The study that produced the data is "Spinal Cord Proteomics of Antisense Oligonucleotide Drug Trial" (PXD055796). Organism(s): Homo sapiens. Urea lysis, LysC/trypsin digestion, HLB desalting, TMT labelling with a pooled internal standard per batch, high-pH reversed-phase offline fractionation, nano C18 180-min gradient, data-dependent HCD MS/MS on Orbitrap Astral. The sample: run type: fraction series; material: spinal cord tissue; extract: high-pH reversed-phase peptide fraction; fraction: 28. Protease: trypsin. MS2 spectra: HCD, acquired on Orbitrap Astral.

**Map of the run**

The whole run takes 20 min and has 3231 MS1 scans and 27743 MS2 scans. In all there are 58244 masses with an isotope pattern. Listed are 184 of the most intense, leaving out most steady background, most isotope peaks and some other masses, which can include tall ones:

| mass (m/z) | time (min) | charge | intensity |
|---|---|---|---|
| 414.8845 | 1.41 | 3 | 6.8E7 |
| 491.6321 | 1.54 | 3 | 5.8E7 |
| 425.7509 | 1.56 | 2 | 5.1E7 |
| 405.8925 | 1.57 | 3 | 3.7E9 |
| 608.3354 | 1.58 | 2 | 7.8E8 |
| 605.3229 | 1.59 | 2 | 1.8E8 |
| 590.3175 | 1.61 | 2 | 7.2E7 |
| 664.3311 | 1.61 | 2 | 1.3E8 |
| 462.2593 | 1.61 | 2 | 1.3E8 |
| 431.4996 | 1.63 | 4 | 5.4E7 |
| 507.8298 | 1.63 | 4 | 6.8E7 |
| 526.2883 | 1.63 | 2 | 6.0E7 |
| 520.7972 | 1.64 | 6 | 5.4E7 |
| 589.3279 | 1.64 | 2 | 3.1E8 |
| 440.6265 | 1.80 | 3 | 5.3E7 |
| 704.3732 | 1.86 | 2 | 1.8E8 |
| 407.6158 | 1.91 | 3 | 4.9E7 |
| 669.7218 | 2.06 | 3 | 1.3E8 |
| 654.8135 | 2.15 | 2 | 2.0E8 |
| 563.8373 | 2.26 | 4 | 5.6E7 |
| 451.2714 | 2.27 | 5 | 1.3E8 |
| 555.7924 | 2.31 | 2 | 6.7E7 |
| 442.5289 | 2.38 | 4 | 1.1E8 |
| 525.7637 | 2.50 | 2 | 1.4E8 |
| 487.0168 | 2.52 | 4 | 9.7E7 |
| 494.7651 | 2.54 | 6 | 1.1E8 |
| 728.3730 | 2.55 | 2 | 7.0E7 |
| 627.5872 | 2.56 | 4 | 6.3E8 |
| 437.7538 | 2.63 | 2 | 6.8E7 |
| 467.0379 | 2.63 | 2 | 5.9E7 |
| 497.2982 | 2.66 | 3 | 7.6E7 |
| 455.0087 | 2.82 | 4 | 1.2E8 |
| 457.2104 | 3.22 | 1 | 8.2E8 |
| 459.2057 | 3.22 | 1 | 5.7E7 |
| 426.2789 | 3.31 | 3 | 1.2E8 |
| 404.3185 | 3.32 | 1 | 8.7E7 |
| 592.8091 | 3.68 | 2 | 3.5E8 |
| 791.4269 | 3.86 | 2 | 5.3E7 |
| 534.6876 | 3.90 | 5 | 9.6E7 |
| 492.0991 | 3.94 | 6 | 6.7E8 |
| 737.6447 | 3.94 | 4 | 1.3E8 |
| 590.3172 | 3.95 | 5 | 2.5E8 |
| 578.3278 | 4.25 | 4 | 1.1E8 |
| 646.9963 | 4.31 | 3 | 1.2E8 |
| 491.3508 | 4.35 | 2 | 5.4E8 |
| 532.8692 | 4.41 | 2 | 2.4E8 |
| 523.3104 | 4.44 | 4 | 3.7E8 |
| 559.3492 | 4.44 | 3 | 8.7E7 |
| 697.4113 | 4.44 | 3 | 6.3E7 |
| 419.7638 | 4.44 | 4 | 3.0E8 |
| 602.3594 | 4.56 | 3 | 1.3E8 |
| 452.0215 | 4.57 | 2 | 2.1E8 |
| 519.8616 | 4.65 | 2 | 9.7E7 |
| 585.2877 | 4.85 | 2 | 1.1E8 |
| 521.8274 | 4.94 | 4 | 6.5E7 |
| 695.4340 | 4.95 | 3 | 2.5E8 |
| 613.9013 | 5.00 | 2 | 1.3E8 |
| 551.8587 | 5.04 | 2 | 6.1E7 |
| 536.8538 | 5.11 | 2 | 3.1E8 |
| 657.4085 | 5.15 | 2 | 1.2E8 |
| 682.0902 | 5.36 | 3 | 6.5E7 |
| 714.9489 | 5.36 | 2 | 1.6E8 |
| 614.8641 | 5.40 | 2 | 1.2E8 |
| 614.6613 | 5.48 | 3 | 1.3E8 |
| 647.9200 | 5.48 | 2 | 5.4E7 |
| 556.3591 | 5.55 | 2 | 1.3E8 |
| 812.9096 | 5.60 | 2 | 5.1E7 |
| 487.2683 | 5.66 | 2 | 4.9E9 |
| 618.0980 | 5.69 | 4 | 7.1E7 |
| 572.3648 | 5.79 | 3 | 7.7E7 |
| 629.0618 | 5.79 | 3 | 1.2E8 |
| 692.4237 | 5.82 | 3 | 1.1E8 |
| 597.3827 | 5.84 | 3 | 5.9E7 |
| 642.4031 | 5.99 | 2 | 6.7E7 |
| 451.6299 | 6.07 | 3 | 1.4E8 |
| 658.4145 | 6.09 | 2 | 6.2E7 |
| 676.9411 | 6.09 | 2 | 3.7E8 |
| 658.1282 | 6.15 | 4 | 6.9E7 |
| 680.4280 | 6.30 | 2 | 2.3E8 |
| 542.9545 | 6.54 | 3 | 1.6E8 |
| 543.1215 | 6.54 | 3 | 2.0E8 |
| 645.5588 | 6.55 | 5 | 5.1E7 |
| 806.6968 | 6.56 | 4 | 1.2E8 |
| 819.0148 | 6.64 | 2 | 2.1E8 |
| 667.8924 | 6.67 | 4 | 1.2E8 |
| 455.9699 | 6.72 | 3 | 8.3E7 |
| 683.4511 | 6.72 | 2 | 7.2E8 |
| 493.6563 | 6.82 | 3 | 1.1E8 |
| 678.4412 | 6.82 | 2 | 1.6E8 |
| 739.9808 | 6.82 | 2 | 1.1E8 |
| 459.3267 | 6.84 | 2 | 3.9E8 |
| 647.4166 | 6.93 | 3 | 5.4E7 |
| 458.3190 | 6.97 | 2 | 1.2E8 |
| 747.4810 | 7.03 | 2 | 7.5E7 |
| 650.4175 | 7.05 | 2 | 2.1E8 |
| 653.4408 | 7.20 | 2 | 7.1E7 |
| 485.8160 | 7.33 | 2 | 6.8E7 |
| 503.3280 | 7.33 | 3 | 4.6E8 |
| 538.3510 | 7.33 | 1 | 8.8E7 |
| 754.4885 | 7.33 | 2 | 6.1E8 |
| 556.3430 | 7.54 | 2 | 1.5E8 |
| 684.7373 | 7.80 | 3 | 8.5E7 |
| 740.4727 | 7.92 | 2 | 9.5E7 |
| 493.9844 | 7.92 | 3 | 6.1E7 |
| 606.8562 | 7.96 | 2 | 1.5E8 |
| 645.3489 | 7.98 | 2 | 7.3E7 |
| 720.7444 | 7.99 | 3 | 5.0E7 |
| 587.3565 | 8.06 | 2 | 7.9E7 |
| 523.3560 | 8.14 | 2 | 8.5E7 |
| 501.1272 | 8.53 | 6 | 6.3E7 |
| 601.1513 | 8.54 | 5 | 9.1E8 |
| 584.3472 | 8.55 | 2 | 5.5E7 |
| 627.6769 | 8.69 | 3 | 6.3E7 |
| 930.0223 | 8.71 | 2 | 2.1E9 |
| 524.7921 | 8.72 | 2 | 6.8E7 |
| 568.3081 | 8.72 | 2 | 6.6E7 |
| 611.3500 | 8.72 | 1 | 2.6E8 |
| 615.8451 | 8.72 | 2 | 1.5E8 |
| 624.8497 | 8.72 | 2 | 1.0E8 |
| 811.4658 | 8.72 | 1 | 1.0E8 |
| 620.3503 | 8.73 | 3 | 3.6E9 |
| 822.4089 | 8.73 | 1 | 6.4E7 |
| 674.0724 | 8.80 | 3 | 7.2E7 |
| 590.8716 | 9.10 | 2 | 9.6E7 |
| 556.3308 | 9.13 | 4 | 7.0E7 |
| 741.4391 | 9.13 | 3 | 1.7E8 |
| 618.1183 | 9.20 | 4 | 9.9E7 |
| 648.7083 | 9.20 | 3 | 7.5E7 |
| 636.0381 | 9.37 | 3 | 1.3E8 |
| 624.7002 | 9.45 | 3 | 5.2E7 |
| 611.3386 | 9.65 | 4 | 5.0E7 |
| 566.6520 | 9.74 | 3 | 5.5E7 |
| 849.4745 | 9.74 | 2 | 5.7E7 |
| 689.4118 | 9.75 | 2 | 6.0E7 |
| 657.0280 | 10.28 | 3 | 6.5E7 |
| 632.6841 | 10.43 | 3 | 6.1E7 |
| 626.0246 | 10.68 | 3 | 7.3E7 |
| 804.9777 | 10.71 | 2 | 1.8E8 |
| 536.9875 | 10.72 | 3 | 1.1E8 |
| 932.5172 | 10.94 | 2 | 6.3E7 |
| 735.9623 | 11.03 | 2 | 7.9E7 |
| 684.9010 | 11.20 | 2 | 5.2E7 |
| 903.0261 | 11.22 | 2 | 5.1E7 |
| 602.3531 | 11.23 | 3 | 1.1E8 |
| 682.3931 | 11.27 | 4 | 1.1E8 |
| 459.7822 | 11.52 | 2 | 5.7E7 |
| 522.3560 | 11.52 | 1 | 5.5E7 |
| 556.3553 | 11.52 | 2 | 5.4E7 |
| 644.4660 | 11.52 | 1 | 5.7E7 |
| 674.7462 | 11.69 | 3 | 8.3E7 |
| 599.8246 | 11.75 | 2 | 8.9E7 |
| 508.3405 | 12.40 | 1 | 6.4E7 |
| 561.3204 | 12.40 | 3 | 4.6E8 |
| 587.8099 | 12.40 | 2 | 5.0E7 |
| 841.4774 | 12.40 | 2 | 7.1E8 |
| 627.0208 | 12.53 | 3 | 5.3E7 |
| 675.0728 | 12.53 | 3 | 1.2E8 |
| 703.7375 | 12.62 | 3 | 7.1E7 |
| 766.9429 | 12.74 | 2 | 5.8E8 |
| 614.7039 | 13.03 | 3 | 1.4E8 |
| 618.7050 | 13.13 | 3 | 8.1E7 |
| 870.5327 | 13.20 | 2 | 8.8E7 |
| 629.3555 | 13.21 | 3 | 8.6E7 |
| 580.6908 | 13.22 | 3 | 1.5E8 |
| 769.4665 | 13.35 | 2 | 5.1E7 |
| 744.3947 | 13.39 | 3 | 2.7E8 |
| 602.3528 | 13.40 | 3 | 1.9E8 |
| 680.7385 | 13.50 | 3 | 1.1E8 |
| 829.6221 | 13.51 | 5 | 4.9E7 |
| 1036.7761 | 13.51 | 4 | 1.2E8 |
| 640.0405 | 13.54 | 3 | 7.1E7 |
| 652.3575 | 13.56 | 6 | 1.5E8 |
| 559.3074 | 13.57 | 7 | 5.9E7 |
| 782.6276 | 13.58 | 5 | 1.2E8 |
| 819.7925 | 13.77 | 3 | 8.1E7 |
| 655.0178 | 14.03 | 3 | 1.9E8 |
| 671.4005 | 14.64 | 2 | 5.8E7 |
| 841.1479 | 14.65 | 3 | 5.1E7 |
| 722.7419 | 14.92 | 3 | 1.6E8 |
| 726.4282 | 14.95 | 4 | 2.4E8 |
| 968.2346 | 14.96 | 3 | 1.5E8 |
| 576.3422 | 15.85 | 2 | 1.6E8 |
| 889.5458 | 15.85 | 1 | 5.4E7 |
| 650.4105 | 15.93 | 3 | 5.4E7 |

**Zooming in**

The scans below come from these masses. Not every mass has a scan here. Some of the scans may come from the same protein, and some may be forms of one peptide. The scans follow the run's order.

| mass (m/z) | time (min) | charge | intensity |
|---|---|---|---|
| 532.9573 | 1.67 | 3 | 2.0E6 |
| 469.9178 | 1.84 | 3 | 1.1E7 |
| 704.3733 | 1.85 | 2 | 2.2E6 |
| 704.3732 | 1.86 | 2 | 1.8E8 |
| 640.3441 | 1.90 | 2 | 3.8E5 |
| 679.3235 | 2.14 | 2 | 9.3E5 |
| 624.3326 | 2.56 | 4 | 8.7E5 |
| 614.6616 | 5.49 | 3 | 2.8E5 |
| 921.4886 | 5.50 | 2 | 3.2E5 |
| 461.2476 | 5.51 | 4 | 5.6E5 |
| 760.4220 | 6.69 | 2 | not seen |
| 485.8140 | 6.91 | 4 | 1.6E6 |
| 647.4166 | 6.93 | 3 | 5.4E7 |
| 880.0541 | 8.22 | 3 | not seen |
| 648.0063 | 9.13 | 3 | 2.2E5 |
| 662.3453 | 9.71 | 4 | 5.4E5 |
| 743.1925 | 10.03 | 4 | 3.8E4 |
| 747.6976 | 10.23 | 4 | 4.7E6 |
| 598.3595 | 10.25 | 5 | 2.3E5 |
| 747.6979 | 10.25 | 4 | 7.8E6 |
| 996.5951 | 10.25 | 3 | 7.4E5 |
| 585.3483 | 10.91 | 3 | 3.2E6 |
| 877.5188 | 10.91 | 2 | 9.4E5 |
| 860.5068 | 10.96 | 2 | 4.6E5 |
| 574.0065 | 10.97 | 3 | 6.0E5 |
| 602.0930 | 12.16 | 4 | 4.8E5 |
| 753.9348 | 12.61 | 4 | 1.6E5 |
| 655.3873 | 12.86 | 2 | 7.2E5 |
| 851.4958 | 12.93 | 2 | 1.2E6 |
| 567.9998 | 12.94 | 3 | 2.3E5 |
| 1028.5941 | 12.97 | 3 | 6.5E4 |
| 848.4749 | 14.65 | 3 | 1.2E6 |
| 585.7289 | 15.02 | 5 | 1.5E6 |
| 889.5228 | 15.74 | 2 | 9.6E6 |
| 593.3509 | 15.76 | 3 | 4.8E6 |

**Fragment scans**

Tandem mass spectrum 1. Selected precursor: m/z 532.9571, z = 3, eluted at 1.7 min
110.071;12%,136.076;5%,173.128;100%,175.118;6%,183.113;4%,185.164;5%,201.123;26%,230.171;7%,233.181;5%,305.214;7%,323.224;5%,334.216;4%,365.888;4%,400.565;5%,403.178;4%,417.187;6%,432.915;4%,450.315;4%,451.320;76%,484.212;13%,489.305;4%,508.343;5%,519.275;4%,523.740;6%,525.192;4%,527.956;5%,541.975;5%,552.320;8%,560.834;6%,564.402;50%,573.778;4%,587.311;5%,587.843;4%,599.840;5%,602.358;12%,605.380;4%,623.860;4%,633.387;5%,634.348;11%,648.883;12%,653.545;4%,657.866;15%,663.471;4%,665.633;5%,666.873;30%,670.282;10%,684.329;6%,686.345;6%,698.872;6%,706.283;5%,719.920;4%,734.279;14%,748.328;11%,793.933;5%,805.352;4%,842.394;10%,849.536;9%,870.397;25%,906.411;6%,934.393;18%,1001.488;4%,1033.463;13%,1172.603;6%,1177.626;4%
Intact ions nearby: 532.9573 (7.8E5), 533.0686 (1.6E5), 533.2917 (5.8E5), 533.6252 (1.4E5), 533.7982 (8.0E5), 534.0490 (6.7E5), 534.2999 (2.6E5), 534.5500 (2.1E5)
Sequence: TVEM[+15.9949]RDGEVIK[+304.2071] (prob. 99%)
Fragment annotation:
a2 173.128
y1 451.320
y2 564.402
y9-CH4SO^2 666.873
b2 201.123
b8-CH4SO 870.397
b8 934.393
b9 1033.463
y8-CH4SO^2 602.358
y8^2 634.348
b6 748.328
y5 849.536
y7-NH3^2 552.320
cleaved tag 305.214
y9^2 698.872
b6-CH4SO 684.329
y7^2 560.834
b2-H2O 183.113
b7^2 403.178
b10^2 573.778
b7 805.352
y3 663.471

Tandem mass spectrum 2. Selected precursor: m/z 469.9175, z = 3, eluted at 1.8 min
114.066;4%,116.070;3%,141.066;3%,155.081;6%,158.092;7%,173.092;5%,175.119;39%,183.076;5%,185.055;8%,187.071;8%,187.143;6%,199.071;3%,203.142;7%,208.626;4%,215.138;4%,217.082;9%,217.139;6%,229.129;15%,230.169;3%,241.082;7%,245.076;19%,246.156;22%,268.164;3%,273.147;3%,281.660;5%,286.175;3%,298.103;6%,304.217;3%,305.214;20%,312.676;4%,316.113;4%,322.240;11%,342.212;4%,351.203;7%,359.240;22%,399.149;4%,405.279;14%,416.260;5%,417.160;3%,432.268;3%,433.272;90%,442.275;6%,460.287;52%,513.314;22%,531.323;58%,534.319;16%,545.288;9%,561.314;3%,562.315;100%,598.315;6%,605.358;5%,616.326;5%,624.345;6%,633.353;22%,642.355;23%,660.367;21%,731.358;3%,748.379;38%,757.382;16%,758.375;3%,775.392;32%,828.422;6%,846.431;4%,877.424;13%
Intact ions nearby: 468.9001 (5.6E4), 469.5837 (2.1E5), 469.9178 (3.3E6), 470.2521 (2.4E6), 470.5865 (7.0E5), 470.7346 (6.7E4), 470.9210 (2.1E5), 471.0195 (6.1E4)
Sequence: [+304.2071]-QEADEATLAR (prob. 99%)
Fragment annotation:
b2 562.315
b1 433.272
y5 531.323
y4 460.287
y1 175.119
b4 748.379
y7 775.392
y6-H2O 642.355
b3 633.353
y2 246.156
y3 359.240
y5-H2O 513.314
y6 660.367
cleaved tag 305.214
int(DE) 245.076
a2 534.319
y7-H2O 757.382
y2-NH3 229.129
a1 405.279
b5 877.424
b2-NH3 545.288
int(DE-CO) 217.082
int(AD) 187.071
y1-NH3 158.092
int(TL-CO) 187.143
y4-H2O 442.275
int(AT-H2O) 155.081
int(EAD-H2O) 298.103
y8-H2O 828.422
a3 605.358
b3-NH3 616.326
int(AT) 173.092
y3-NH3 342.212
int(EAD) 316.113
y8 846.431
int(TL) 215.138
int(ATL-H2O) 268.164
int(ATL) 286.175
b4-NH3 731.358
int(DEAT) 417.160

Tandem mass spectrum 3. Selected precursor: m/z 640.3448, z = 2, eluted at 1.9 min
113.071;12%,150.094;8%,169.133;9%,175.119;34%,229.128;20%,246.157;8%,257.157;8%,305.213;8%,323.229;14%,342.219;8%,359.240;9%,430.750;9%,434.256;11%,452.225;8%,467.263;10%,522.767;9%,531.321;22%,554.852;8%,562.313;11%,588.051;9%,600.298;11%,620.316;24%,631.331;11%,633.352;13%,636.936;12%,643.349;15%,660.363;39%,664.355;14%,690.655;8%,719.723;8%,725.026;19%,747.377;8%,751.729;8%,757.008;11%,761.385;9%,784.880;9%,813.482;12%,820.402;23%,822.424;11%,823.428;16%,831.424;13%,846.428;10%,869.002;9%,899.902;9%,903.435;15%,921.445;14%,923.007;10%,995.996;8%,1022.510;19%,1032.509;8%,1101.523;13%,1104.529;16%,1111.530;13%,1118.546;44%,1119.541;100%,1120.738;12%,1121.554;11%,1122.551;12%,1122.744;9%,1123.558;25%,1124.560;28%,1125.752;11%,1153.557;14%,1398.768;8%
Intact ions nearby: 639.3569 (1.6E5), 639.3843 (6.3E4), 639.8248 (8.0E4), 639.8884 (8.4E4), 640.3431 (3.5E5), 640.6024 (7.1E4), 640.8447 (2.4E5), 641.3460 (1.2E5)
Compared with scan 2, the neutral mass is about 128.06 Da lighter. Shared peaks include scan 2's y1, y2, y3, y5, y6 and y8. Shifted by that mass: scan 2's b2 to 434.256 (b1 here), b4 to 620.316 (b3 here).
Sequence: [+304.2071]-EADEATLAR (prob. 99%)
Fragment annotation:
y6 660.363
y1 175.119
b3 620.316
b5 820.402
y5 531.321
y2-NH3 229.128
y6-NH3 643.349
b6-H2O 903.435
b6 921.445
b1 434.256
prec-H2O^2 631.331
y8 846.428
y3 359.240
y2 246.157
cleaved tag 305.213
y3-NH3 342.219
y5-H2O^2 257.157

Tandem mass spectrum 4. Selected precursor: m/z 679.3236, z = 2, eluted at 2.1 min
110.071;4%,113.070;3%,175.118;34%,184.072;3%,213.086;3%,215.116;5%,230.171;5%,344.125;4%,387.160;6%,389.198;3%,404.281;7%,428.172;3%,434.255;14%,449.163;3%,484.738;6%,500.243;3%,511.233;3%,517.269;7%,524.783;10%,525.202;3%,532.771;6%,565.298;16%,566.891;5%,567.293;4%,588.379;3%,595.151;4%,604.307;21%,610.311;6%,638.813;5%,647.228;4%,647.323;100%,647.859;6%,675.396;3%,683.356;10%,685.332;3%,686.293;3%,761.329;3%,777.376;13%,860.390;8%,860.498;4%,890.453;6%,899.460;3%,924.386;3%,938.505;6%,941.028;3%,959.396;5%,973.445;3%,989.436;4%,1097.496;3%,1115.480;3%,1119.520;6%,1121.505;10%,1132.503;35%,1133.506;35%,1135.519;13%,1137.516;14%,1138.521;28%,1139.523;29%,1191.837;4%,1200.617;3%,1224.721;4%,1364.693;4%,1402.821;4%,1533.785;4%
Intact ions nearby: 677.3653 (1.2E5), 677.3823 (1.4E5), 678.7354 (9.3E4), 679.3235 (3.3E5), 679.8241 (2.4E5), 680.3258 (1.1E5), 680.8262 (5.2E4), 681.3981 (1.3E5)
Sequence: [+304.2071]-EMM[+15.9949]ELNDR (prob. 55%)
Fragment annotation:
prec-CH4SO^2 647.323
y1 175.118
b2 565.298
b1 434.255
b4-CH4SO 777.376
y7-CH4SO 860.390
y4 517.269
b7-CH4SO 1119.520
y3-NH3 387.160
b5-CH4SO 890.453
y7 924.386
y4-NH3 500.243

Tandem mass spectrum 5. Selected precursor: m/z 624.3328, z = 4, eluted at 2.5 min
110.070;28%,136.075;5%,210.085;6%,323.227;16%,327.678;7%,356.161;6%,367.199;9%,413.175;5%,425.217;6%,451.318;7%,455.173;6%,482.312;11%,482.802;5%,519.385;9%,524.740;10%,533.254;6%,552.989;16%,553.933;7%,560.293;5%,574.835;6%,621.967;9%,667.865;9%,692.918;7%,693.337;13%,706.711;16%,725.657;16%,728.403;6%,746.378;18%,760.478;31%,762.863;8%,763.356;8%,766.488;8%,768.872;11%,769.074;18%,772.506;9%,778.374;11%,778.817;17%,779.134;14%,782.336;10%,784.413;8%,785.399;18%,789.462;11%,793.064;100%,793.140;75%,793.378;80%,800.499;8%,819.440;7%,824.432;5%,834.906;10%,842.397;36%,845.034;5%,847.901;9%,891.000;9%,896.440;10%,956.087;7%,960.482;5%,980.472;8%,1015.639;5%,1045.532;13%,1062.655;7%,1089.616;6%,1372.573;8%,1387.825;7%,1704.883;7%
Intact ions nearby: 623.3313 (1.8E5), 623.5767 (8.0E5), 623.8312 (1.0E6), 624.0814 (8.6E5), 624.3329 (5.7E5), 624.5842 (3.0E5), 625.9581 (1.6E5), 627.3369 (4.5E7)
Sequence: [+304.2071]-FSPNMTEREAANFIMK[+304.2071] (prob. 15%) / [+304.2071]-VAVSVAGHVEVYNMEGSLATR as its M+1 isotope (prob. 10%)
Fragment annotation under the best match:
y1 451.318

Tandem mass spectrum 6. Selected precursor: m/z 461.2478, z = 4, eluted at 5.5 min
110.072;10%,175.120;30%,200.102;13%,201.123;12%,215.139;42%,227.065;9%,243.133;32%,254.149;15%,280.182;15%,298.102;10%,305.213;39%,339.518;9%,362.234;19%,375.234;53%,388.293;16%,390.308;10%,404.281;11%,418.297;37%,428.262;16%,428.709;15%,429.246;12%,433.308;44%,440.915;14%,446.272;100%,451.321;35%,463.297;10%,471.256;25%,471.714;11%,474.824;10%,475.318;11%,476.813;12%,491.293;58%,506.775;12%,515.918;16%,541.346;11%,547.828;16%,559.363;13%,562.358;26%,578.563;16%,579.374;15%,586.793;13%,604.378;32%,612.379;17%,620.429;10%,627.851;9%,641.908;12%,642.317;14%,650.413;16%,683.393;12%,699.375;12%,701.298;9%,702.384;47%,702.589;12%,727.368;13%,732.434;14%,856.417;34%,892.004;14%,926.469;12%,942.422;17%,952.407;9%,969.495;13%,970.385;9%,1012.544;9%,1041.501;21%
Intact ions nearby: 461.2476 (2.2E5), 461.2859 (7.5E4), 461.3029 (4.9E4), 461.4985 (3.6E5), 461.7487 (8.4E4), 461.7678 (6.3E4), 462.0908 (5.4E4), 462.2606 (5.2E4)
Sequence: LEVERDNLAQDLATVR (prob. 90%)
Fragment annotation:
y4 446.272
y3 375.234
a2 215.139
b7 856.417
b2 243.133
y1 175.120
y4-H2O 428.262
b7^2 428.709
y5^2 280.182
b11^2 642.317
y5 559.363
b8 969.495
y4-NH3 429.246
y5-H2O 541.346

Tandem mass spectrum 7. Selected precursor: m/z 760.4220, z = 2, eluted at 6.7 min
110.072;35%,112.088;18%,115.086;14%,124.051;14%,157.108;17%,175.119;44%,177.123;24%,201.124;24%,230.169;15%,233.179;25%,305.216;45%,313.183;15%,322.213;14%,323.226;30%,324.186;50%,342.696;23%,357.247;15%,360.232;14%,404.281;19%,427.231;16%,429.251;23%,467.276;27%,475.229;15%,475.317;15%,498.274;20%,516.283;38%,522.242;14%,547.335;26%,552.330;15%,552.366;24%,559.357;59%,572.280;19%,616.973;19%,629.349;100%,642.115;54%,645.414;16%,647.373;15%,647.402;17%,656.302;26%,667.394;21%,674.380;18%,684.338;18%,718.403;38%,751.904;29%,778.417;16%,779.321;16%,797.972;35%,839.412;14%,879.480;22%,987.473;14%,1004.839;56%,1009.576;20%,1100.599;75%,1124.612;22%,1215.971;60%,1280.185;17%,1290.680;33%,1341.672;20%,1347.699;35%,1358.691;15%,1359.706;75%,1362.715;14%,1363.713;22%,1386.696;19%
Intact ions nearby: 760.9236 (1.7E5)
Compared with scan 6, the neutral mass is about 322.13 Da lighter. Recurring here: scan 6's y1 and y5. Moved by the same mass: that scan's b8 to 647.373 (b3 here).
Sequence: [+304.2071]-DNLAQDLATVR (prob. 99%)
Fragment annotation:
b3-H2O 629.349
y10 1100.599
y5 559.357
cleaved tag 305.216
y1 175.119
b2-H2O 516.283
b4 718.403
prec-NH3^2 751.904
y4-NH3 429.251
y6 674.380
imm. R-NH3 112.088
y1-H2O 157.108
int(NLAQ) 427.231
b3 647.373

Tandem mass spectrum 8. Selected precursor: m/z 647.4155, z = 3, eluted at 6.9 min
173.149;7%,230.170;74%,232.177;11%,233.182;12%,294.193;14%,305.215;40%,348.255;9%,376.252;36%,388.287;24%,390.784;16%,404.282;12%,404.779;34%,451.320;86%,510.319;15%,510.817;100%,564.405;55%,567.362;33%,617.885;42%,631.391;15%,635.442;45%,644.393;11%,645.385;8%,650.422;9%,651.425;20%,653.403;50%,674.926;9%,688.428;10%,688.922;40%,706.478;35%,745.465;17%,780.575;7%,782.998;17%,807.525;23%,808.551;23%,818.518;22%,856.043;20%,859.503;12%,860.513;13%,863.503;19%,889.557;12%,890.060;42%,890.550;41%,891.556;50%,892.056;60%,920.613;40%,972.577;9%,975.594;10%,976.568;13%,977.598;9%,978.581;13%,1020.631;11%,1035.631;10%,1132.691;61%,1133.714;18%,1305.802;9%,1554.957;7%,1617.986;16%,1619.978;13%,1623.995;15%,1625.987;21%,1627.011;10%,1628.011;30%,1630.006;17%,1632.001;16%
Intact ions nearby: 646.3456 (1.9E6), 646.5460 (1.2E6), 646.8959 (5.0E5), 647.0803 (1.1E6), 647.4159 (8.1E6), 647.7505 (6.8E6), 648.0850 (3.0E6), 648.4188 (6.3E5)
Sequence: [+304.2071]-AK[+304.2071]PDLTAALK[+304.2071] (prob. 99%)
Fragment annotation:
b4^2 510.817
y1 451.320
y8 1132.691
y2 564.405
b7^2 653.403
y3 635.442
b6^2 617.885
cleaved tag 305.215
b8^2 688.922
y6 920.613
b1 376.252
y4 706.478
b2^2 404.779
b5^2 567.362
y5 807.525
b2 808.551
b5 1133.714
y9^2 782.998
b9^2 745.465
b4 1020.631
b7-H2O^2 644.393
y7 1035.631
b7 1305.802
a1 348.255
int(K[+304.2071]PD) 645.385

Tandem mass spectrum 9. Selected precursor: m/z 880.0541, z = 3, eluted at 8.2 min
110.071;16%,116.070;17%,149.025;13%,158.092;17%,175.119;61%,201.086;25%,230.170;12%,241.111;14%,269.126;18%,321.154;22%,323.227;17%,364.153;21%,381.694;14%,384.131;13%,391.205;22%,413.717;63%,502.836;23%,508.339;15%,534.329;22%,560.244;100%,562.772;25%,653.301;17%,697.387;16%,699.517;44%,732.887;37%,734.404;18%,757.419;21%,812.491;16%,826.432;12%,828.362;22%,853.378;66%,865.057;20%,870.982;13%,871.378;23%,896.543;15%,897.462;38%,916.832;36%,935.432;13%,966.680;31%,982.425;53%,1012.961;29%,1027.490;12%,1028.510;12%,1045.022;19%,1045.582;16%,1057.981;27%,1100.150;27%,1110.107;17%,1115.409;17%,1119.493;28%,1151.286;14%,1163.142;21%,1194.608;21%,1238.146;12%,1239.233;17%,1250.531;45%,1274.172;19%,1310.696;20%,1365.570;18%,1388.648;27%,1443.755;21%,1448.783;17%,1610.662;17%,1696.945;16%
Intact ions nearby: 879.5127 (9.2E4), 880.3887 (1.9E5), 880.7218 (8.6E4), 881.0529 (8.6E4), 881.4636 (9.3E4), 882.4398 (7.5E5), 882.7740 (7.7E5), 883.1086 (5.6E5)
Sequence: [+304.2071]-TQYEAMASSN[+0.9840]MHEAEEWYR (prob. 98%)
Fragment annotation:
y8^2 560.244
y6 853.378
y1 175.119
y7 982.425
y9 1250.531
b5 897.462
y8 1119.493
b10 1388.648
b2 534.329
y2-NH3 321.154
int(YEA) 364.153
y10 1365.570
y4 653.301
y13 1610.662
y1-NH3 158.092
imm. H 110.071
b3 697.387
b4 826.432
b6 1028.510

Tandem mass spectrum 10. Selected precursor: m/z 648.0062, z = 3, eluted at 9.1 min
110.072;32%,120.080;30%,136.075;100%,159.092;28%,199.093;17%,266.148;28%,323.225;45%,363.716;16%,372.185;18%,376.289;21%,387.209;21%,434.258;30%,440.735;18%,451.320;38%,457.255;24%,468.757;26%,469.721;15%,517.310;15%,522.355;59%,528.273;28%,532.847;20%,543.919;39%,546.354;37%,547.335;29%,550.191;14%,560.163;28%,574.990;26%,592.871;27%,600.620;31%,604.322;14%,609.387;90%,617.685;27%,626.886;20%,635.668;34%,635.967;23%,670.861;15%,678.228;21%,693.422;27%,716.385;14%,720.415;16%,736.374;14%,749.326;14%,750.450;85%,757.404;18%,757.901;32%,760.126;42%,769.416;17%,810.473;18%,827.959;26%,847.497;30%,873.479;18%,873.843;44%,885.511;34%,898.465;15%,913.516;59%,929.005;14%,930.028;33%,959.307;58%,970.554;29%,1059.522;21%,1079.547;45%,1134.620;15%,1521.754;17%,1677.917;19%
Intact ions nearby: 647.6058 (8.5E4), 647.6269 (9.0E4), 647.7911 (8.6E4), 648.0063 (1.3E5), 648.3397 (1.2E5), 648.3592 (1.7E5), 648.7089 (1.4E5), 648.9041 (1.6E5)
Sequence: [+304.2071]-IGAFGYMEC[+57.0215]SAK[+304.2071] (prob. 99%)
Fragment annotation:
imm. Y 136.075
y3 609.387
b5 750.450
y2 522.355
b6 913.516
y1 451.320
b3 546.354
a6 885.511
imm. F 120.080
b4 693.422
y5-H2O^2 440.735
y4 769.416
y5 898.465

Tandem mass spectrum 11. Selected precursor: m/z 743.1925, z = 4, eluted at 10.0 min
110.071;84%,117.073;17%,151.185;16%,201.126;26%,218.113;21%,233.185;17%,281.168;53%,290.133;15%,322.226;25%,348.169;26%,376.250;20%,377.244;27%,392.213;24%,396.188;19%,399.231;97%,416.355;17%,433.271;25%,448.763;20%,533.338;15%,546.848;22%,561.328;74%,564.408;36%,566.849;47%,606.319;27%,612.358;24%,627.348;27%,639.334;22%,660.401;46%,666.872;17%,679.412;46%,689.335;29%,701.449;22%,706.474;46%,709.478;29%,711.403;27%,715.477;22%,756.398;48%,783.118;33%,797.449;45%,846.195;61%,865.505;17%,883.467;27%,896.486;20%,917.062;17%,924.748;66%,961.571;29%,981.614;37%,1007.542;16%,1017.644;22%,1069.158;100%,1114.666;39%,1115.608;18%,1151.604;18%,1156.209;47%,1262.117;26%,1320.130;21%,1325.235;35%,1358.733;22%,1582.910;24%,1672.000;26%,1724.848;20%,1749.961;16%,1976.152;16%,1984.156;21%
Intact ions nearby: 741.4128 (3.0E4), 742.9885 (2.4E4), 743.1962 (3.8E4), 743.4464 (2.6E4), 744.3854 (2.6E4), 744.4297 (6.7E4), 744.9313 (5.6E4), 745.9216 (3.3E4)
Sequence: [+304.2071]-QQVHVELDVAK[+304.2071]PDLT[-18.0106]AALK[+304.2071] (prob. 55%) / [+304.2071]-QQVHVELDVAK[+304.2071]PD[-18.0106]LTAALK[+304.2071] (prob. 30%)
Fragment annotation under the best match:
b4^2 399.231
imm. H 110.071
b2 561.328
y4 706.474
b3 660.401
b4 797.449
y8 1114.666
y2 564.408
b8^2 627.348
b1 433.271
y7 1017.644
b5^2 448.763
b6-H2O 1007.542
a2 533.338

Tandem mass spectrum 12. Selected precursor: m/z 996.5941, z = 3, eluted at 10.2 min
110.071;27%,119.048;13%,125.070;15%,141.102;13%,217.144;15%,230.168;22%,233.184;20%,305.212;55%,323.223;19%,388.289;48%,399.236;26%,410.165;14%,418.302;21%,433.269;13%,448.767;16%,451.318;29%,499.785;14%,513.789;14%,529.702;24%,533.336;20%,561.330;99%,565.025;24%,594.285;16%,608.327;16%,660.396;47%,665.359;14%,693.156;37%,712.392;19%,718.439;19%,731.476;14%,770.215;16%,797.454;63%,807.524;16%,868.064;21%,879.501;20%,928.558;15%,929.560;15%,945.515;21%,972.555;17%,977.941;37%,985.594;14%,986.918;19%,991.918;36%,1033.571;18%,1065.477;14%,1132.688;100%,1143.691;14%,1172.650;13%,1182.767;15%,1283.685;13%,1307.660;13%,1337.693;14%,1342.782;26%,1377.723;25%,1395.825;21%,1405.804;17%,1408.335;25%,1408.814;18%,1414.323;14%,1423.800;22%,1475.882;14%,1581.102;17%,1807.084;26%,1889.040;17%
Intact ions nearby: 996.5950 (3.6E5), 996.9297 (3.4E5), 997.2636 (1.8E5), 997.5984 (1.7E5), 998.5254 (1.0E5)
Compared with scan 8, the neutral mass is about 1047.54 Da heavier. The peaks in common include that scan's y1, y5 and y8. Shifted by that mass, divided by the ion's charge: that scan's b1 to 1423.800 (b10 here), b2^2 to 928.558 (b11^2 here).
Sequence: [+304.2071]-QQVHVELDVAK[+304.2071]PDLTAALK[+304.2071] (prob. 99%)
Fragment annotation:
y8 1132.688
b2 561.330
b4 797.454
cleaved tag 305.212
b3 660.396
y1 451.318
imm. H 110.071
b4^2 399.236
b10 1423.800
y11^2 868.064
a2 533.336
b5-NH3 879.501
int(DVAK[+304.2071]) 718.439
b10^2 712.392
b10-H2O 1405.804
y5 807.524
b5^2 448.767
b11^2 928.558
b1 433.269

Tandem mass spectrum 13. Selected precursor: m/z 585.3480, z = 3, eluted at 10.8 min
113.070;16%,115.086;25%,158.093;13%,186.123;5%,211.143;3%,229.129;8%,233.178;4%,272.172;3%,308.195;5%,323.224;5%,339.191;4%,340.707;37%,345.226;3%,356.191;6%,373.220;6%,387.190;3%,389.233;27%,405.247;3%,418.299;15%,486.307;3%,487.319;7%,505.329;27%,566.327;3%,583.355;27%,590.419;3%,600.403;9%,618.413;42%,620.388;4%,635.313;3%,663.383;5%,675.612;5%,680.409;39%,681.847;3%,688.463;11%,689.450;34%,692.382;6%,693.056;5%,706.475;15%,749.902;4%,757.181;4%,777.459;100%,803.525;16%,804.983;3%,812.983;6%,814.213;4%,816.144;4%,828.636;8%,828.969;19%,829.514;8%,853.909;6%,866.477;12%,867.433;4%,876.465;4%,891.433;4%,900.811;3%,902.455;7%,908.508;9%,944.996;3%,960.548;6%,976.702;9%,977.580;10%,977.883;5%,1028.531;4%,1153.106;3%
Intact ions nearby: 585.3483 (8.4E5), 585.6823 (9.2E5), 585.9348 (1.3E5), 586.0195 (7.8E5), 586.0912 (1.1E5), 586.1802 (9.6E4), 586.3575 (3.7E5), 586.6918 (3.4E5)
Sequence: [+304.2071]-LSLARMPPPLPTR as its M+1 isotope (prob. 90%)
Fragment annotation:
y7 777.459
b3 618.413
y6 680.409
y6^2 340.707
b4 689.450
y5 583.355
b2 505.329
y7^2 389.233
b1 418.299
y1-NH3 158.093
b3-H2O 600.403
y8 908.508
b2-H2O 487.319
y3-NH3 356.191
y3 373.220
y6-NH3 663.383
int(PPL) 308.195
y5-NH3 566.327
a3 590.419
int(PPPL) 405.247
y4 486.307
int(PL) 211.143

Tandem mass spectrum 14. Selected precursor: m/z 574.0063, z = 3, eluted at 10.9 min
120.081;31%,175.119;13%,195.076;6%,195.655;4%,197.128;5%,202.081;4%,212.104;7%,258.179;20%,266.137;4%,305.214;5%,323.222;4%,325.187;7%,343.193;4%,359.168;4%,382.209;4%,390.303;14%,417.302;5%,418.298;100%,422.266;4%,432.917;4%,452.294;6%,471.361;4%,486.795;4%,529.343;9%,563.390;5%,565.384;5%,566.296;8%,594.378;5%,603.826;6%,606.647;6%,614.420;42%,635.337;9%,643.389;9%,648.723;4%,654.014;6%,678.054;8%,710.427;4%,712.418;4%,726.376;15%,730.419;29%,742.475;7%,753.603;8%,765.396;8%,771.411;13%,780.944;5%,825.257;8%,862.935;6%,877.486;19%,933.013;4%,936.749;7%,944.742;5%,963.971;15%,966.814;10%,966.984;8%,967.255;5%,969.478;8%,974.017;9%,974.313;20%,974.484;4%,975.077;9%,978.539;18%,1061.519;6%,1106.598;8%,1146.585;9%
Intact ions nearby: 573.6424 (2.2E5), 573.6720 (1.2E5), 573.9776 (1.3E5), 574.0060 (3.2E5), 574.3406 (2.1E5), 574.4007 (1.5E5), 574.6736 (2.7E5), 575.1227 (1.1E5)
Sequence: [+304.2071]-IPVQTFSNLQIR (prob. 99%)
Fragment annotation:
b1 418.298
b3 614.420
imm. F 120.081
y6 730.419
y7 877.486
y8 978.539
a1 390.303
y1 175.119
y4 529.343
y5 643.389
y9 1106.598
b4 742.475
int(PVQ) 325.187
cleaved tag 305.214
int(PV) 197.128
y6-H2O 712.418
int(SN) 202.081

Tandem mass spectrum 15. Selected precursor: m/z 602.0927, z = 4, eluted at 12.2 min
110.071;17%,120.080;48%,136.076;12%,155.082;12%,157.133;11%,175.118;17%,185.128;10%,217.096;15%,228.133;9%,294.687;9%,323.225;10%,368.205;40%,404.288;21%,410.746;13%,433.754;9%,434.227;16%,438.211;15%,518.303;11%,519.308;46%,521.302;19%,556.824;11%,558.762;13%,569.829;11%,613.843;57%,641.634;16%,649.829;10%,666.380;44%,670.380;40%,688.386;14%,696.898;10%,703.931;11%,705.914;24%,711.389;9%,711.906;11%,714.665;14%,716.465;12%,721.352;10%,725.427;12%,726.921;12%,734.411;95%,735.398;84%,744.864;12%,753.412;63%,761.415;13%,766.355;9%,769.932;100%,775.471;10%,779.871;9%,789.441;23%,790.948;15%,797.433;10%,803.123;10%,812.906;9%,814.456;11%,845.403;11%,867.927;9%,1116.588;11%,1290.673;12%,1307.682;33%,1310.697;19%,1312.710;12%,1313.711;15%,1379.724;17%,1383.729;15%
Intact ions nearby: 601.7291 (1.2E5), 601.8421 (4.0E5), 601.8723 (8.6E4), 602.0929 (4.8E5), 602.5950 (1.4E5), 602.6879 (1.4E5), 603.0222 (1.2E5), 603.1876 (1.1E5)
Sequence: [+304.2071]-VDFSLAGALNAGFK[+304.2071]ETR as its M+1 isotope (prob. 99%)
Fragment annotation:
y12^2 769.932
y11^2 734.411
b4-H2O 735.398
b4 753.412
y8^2 613.843
imm. F 120.080
b2 519.308
b3 666.380
y9^2 670.380
y10^2 705.914
b1 404.288
y6^2 521.302
y1 175.118
y12-NH3^2 761.415
y4-NH3^2 410.746
y7^2 556.824
int(LA-CO) 157.133
int(LA) 185.128
y10-H2O^2 696.898
int(LN) 228.133

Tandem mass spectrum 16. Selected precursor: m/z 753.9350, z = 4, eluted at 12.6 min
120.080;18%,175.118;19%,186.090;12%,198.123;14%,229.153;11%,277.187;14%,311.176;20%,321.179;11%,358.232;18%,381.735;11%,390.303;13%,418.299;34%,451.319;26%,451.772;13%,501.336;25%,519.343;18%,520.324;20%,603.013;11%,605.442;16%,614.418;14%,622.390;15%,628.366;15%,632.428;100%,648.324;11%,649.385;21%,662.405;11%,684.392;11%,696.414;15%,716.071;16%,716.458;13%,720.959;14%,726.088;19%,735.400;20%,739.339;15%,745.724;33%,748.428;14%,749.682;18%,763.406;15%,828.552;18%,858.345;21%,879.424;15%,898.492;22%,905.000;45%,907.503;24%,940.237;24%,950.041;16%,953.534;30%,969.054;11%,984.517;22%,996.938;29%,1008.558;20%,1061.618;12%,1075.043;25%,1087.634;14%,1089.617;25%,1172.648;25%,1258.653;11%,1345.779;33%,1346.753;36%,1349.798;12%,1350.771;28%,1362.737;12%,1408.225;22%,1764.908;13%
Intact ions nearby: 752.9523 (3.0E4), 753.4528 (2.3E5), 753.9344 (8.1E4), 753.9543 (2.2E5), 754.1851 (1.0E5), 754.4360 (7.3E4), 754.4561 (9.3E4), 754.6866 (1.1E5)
Sequence: [+304.2071]-ITIPVQTFSNLQIRETSLDTK[+304.2071] (prob. 90%)
Fragment annotation:
b3 632.428
y13^2 905.000
b1 418.299
y1 451.319
b2-H2O 501.336
y3-H2O 649.385
prec-NH3^4 749.682
imm. F 120.080
b5 828.552
b2 519.343
b14-NH3^2 950.041
b3-H2O 614.418
a1 390.303
y4-H2O^2 381.735

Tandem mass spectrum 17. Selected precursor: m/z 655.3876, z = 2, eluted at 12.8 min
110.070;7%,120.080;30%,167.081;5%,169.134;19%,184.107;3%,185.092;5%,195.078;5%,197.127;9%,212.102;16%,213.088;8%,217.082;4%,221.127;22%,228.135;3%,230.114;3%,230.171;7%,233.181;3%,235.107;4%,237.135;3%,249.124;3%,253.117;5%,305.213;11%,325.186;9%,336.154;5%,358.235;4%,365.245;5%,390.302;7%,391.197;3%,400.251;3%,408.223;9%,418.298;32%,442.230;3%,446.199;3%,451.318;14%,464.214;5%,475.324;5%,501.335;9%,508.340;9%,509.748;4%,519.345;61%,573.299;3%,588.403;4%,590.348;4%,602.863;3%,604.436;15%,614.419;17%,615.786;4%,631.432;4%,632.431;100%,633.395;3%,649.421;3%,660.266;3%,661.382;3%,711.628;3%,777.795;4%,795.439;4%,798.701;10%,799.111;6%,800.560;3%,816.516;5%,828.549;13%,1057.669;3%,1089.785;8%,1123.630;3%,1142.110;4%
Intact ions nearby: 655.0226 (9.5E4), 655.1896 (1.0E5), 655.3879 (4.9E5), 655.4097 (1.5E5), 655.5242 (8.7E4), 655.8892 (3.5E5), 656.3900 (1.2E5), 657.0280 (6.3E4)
Relative to scan 16, this peptide measures about 1702.95 Da lighter. Shared peaks include scan 16's b1, b2, b3 and b5.
Sequence: [+304.2071]-ITIPVQTFS (prob. 95%)
Fragment annotation:
b3 632.431
b2 519.345
b1 418.298
imm. F 120.080
int(TF-CO) 221.127
int(PV-CO) 169.134
b3-H2O 614.419
int(QT-H2O) 212.102
a3 604.436
b5 828.549
cleaved tag 305.213
b2-H2O 501.335
int(PVQ) 325.186
int(PV) 197.127
a1 390.302
y3-H2O 336.154
y2 253.117
y4-H2O 464.214
y2-H2O 235.107
a5 800.560
int(TF) 249.124
int(QT) 230.114
b7 1057.669
int(PVQTF) 573.299
int(VQ) 228.135

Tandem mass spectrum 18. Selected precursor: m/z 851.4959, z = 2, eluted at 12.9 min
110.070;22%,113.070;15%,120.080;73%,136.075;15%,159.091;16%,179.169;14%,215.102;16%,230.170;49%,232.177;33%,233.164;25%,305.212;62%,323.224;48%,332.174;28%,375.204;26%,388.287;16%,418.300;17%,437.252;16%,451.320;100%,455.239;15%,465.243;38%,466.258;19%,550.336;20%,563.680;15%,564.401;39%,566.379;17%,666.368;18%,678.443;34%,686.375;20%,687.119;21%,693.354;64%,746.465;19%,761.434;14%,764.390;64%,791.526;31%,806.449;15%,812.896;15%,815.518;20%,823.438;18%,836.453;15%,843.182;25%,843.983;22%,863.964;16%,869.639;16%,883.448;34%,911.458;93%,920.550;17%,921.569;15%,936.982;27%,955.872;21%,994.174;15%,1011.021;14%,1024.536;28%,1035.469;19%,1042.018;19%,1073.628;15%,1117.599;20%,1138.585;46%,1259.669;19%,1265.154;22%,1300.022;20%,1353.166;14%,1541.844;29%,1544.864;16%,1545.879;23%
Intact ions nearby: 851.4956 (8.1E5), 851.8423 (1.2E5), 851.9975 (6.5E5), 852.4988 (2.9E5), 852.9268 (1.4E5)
Sequence: [+304.2071]-C[+57.0215]LDAFLNLK[+304.2071] (prob. 99%)
Fragment annotation:
y1 451.320
b5 911.458
imm. F 120.080
b3 693.354
b4 764.390
cleaved tag 305.212
b7 1138.585
y2 564.401
b1 465.243
y3 678.443
y4 791.526
b6 1024.536
int(FLN) 375.204
a2 550.336
a1 437.252
y5-NH3 921.569

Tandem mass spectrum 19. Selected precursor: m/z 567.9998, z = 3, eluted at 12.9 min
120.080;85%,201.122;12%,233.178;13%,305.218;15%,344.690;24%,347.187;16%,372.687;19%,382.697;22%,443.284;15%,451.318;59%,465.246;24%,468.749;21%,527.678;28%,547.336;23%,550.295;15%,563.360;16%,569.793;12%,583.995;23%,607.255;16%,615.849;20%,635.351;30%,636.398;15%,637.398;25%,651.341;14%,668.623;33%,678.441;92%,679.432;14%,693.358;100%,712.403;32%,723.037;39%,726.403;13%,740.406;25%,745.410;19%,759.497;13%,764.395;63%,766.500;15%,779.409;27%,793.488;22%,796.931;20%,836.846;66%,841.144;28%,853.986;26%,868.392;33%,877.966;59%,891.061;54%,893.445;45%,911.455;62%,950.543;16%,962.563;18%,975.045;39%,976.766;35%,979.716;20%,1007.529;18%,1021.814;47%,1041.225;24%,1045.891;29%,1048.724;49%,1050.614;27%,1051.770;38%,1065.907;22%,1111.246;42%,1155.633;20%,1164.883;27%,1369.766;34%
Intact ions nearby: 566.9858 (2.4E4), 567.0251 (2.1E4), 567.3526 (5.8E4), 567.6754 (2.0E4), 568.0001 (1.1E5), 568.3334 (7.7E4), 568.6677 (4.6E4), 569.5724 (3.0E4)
Same neutral mass as scan 18, in a different charge state and at about the same time. Shared peaks include scan 18's b1, b3, b4, b5, y1 and y3.
Sequence: [+304.2071]-C[+57.0215]LDAFLNLK[+304.2071] (prob. 99%)
Fragment annotation:
b3 693.358
y3 678.441
imm. F 120.080
b4 764.395
b5 911.455
y1 451.318
b5-H2O 893.445
b1 465.246

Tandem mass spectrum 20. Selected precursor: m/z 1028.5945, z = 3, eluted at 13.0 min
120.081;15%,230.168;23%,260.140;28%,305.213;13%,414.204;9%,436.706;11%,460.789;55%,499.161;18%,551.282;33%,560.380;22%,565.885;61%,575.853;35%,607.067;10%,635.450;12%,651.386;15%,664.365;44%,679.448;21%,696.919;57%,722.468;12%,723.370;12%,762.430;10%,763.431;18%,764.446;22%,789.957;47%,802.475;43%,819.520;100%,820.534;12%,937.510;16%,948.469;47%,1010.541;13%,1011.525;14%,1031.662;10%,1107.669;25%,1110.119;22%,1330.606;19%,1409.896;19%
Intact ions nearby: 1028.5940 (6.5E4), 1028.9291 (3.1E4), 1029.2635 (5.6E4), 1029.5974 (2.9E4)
Sequence: [+304.2071]-EAVK[+304.2071]NLEWIAGGTWTPSALK[+304.2071] (prob. 90%)
Fragment annotation:
y5 819.520
b7^2 696.919
y6^2 460.789
b8^2 789.957
b5^2 575.853
cleaved tag 305.213
y4 722.468

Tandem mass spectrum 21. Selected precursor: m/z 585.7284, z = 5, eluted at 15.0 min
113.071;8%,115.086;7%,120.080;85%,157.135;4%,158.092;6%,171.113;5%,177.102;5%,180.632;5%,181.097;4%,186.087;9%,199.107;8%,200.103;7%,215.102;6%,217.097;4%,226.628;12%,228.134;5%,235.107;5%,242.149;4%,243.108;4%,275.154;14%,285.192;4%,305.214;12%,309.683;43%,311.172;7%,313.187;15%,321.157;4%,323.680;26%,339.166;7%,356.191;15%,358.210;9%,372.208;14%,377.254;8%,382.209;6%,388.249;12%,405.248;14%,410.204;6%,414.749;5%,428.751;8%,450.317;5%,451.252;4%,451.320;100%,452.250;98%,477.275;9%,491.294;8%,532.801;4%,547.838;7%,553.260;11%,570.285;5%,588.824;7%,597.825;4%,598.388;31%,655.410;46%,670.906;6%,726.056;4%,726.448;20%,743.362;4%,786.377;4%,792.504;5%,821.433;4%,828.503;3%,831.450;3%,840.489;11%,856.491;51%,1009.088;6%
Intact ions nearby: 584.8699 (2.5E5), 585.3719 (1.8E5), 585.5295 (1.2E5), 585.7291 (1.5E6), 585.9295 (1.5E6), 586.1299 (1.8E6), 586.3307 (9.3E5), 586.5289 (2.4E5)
Sequence: [+304.2071]-M[+15.9949]PPPLPTRVDFSLAGALN[+0.9840]AGFK[+304.2071] (prob. 65%) / [+304.2071]-M[+15.9949]PPPLPTRVDFSLAGALNAGFK[+304.2071] as its M+1 isotope (prob. 25%)
Fragment annotation under the best match:
y1 451.320
b1 452.250
imm. F 120.080
b5 856.491
y3 655.410
y2 598.388
y4 726.448
int(LAGA) 313.187
int(PPPL) 405.248
cleaved tag 305.214
int(PT) 199.107
int(AGA) 200.103
int(VD) 215.102
int(FS) 235.107
int(PT-CO) 171.113
int(LAG) 242.149
int(FS-H2O) 217.097
int(PT-H2O) 181.097
b12-NH3^2 821.433

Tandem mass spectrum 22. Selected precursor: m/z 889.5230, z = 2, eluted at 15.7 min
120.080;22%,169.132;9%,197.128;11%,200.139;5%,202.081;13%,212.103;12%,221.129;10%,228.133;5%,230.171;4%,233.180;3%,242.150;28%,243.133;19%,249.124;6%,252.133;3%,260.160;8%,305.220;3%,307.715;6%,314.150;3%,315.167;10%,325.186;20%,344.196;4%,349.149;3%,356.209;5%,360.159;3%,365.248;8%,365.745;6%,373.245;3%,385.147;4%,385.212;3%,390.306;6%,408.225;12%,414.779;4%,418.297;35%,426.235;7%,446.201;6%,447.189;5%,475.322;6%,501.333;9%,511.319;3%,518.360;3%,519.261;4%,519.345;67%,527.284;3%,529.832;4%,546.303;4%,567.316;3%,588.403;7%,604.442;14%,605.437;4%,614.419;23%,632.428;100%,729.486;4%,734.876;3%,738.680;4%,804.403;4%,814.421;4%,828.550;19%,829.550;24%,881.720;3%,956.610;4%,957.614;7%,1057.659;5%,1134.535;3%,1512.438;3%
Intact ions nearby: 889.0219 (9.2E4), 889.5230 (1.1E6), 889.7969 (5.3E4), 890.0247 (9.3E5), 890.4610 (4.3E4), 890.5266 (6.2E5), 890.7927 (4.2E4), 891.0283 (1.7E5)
Compared with scan 17, this peptide measures about 468.27 Da heavier. Recurring here: that scan's b1, b2, b3, b5 and b7.
Sequence: [+304.2071]-ITIPVQTFSNLQI (prob. 99%)
Fragment annotation:
b3 632.428
b2 519.345
b1 418.297
y2-H2O 242.150
b3-H2O 614.419
imm. F 120.080
int(PVQ) 325.186
y2-NH3 243.133
b5 828.550
a3 604.442
int(SN) 202.081
int(PV) 197.128
int(TF-CO) 221.129
int(SNL) 315.167
b2-H2O 501.333
int(PV-CO) 169.132
y2 260.160
int(PVQT) 426.235
a1 390.306
int(TF) 249.124
int(VQ-CO) 200.139
b7 1057.659
int(VQ) 228.133
b6 956.610
b4 729.486
int(FSN) 349.149
y3 373.245

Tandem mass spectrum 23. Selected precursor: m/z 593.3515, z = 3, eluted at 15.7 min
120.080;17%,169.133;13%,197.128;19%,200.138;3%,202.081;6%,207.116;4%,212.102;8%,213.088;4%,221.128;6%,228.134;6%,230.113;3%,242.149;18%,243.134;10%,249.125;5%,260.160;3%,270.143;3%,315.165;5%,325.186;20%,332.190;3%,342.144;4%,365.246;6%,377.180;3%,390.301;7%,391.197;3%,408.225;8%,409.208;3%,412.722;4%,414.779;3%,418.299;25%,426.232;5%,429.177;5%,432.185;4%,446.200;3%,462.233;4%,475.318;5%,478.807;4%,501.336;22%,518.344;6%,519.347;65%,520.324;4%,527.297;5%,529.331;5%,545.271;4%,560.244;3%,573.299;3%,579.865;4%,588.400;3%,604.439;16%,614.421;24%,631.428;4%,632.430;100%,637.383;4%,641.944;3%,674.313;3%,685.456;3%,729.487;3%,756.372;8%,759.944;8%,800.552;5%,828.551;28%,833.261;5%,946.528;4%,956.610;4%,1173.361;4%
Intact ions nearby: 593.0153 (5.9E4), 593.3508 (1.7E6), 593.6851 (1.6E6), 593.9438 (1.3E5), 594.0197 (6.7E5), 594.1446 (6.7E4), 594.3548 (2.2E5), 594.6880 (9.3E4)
The same neutral mass as scan 22, at another charge and at about the same time. Shared peaks include that scan's b1, b2, b3, b4, b5, b6 and y2.
Sequence: [+304.2071]-ITIPVQTFSNLQI (prob. 99%)
Fragment annotation:
b3 632.430
b2 519.347
b5 828.551
b1 418.299
b3-H2O 614.421
b2-H2O 501.336
int(PVQ) 325.186
int(PV) 197.128
y2-H2O 242.149
imm. F 120.080
a3 604.439
int(PV-CO) 169.133
y2-NH3 243.134
int(QT-H2O) 212.102
a1 390.301
int(TF-CO) 221.128
int(VQ) 228.134
int(SN) 202.081
int(SNL) 315.165
int(TF) 249.125
a5 800.552
int(PVQT) 426.232
b6 956.610
int(FSNL) 462.233
int(VQ-CO) 200.138
int(QT) 230.113
int(QTF) 377.180
int(PVQTF) 573.299
b4 729.487
y2 260.160

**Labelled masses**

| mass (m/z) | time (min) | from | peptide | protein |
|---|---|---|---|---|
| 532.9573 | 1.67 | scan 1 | TVEM[+15.9949]RDGEVIK[+304.2071] | GFAP |
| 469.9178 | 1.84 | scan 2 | [+304.2071]-QEADEATLAR | GFAP |
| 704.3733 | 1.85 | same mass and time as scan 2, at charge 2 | [+304.2071]-QEADEATLAR | GFAP |
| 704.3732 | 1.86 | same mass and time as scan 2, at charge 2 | [+304.2071]-QEADEATLAR | GFAP |
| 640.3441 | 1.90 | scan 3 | [+304.2071]-EADEATLAR | GFAP |
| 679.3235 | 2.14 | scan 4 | [+304.2071]-EMM[+15.9949]ELNDR (uncertain) | GFAP, if the peptide is right |
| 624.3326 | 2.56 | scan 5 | [+304.2071]-FSPNMTEREAANFIMK[+304.2071] (only a guess) | - |
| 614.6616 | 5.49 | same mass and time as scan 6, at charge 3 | LEVERDNLAQDLATVR | GFAP |
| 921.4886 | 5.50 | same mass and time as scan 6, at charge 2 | LEVERDNLAQDLATVR | GFAP |
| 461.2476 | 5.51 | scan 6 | LEVERDNLAQDLATVR | GFAP |
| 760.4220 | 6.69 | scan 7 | [+304.2071]-DNLAQDLATVR | GFAP |
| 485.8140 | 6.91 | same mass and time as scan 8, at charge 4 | [+304.2071]-AK[+304.2071]PDLTAALK[+304.2071] | GFAP |
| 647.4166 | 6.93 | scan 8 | [+304.2071]-AK[+304.2071]PDLTAALK[+304.2071] | GFAP |
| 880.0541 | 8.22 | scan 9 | [+304.2071]-TQYEAMASSN[+0.9840]MHEAEEWYR | GFAP |
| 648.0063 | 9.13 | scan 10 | [+304.2071]-IGAFGYMEC[+57.0215]SAK[+304.2071] | RHOA |
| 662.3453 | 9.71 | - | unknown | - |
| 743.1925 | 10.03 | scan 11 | [+304.2071]-QQVHVELDVAK[+304.2071]PDLT[-18.0106]AALK[+304.2071] (site uncertain) | GFAP |
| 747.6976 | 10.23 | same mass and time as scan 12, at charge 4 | [+304.2071]-QQVHVELDVAK[+304.2071]PDLTAALK[+304.2071] | GFAP |
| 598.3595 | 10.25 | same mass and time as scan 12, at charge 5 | [+304.2071]-QQVHVELDVAK[+304.2071]PDLTAALK[+304.2071] | GFAP |
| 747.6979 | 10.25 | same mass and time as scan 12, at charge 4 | [+304.2071]-QQVHVELDVAK[+304.2071]PDLTAALK[+304.2071] | GFAP |
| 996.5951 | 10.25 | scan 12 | [+304.2071]-QQVHVELDVAK[+304.2071]PDLTAALK[+304.2071] | GFAP |
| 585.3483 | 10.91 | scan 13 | [+304.2071]-LSLARMPPPLPTR as its M+1 isotope | GFAP |
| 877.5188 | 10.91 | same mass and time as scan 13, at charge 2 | [+304.2071]-LSLARMPPPLPTR as its M+1 isotope | GFAP |
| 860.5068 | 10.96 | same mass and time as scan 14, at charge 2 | [+304.2071]-IPVQTFSNLQIR | GFAP |
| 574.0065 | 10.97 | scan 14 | [+304.2071]-IPVQTFSNLQIR | GFAP |
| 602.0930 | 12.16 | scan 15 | [+304.2071]-VDFSLAGALNAGFK[+304.2071]ETR as its M+1 isotope | GFAP |
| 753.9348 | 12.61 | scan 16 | [+304.2071]-ITIPVQTFSNLQIRETSLDTK[+304.2071] | GFAP |
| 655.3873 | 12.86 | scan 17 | [+304.2071]-ITIPVQTFS | GFAP |
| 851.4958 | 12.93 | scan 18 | [+304.2071]-C[+57.0215]LDAFLNLK[+304.2071] | GSTM5 |
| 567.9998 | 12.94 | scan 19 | [+304.2071]-C[+57.0215]LDAFLNLK[+304.2071] | GSTM5 |
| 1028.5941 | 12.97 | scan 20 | [+304.2071]-EAVK[+304.2071]NLEWIAGGTWTPSALK[+304.2071] | COL6A2 |
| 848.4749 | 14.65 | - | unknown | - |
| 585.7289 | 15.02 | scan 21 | [+304.2071]-M[+15.9949]PPPLPTRVDFSLAGALN[+0.9840]AGFK[+304.2071] (uncertain) | GFAP |
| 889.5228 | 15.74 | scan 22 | [+304.2071]-ITIPVQTFSNLQI | GFAP |
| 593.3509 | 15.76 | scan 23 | [+304.2071]-ITIPVQTFSNLQI | GFAP |

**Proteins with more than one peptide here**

- Scans 1, 2, 3, 6, 7, 8, 9, 11, 12, 13, 14, 15, 16, 17, 21, 22 and 23: 15 peptides of Glial fibrillary acidic protein (GFAP, P14136). These scans cover residues 37-66, 137-152, 174-183, 218-236, 240-258, 377-397 and 412-422 of its 432 residues. Scan 4 may belong here too.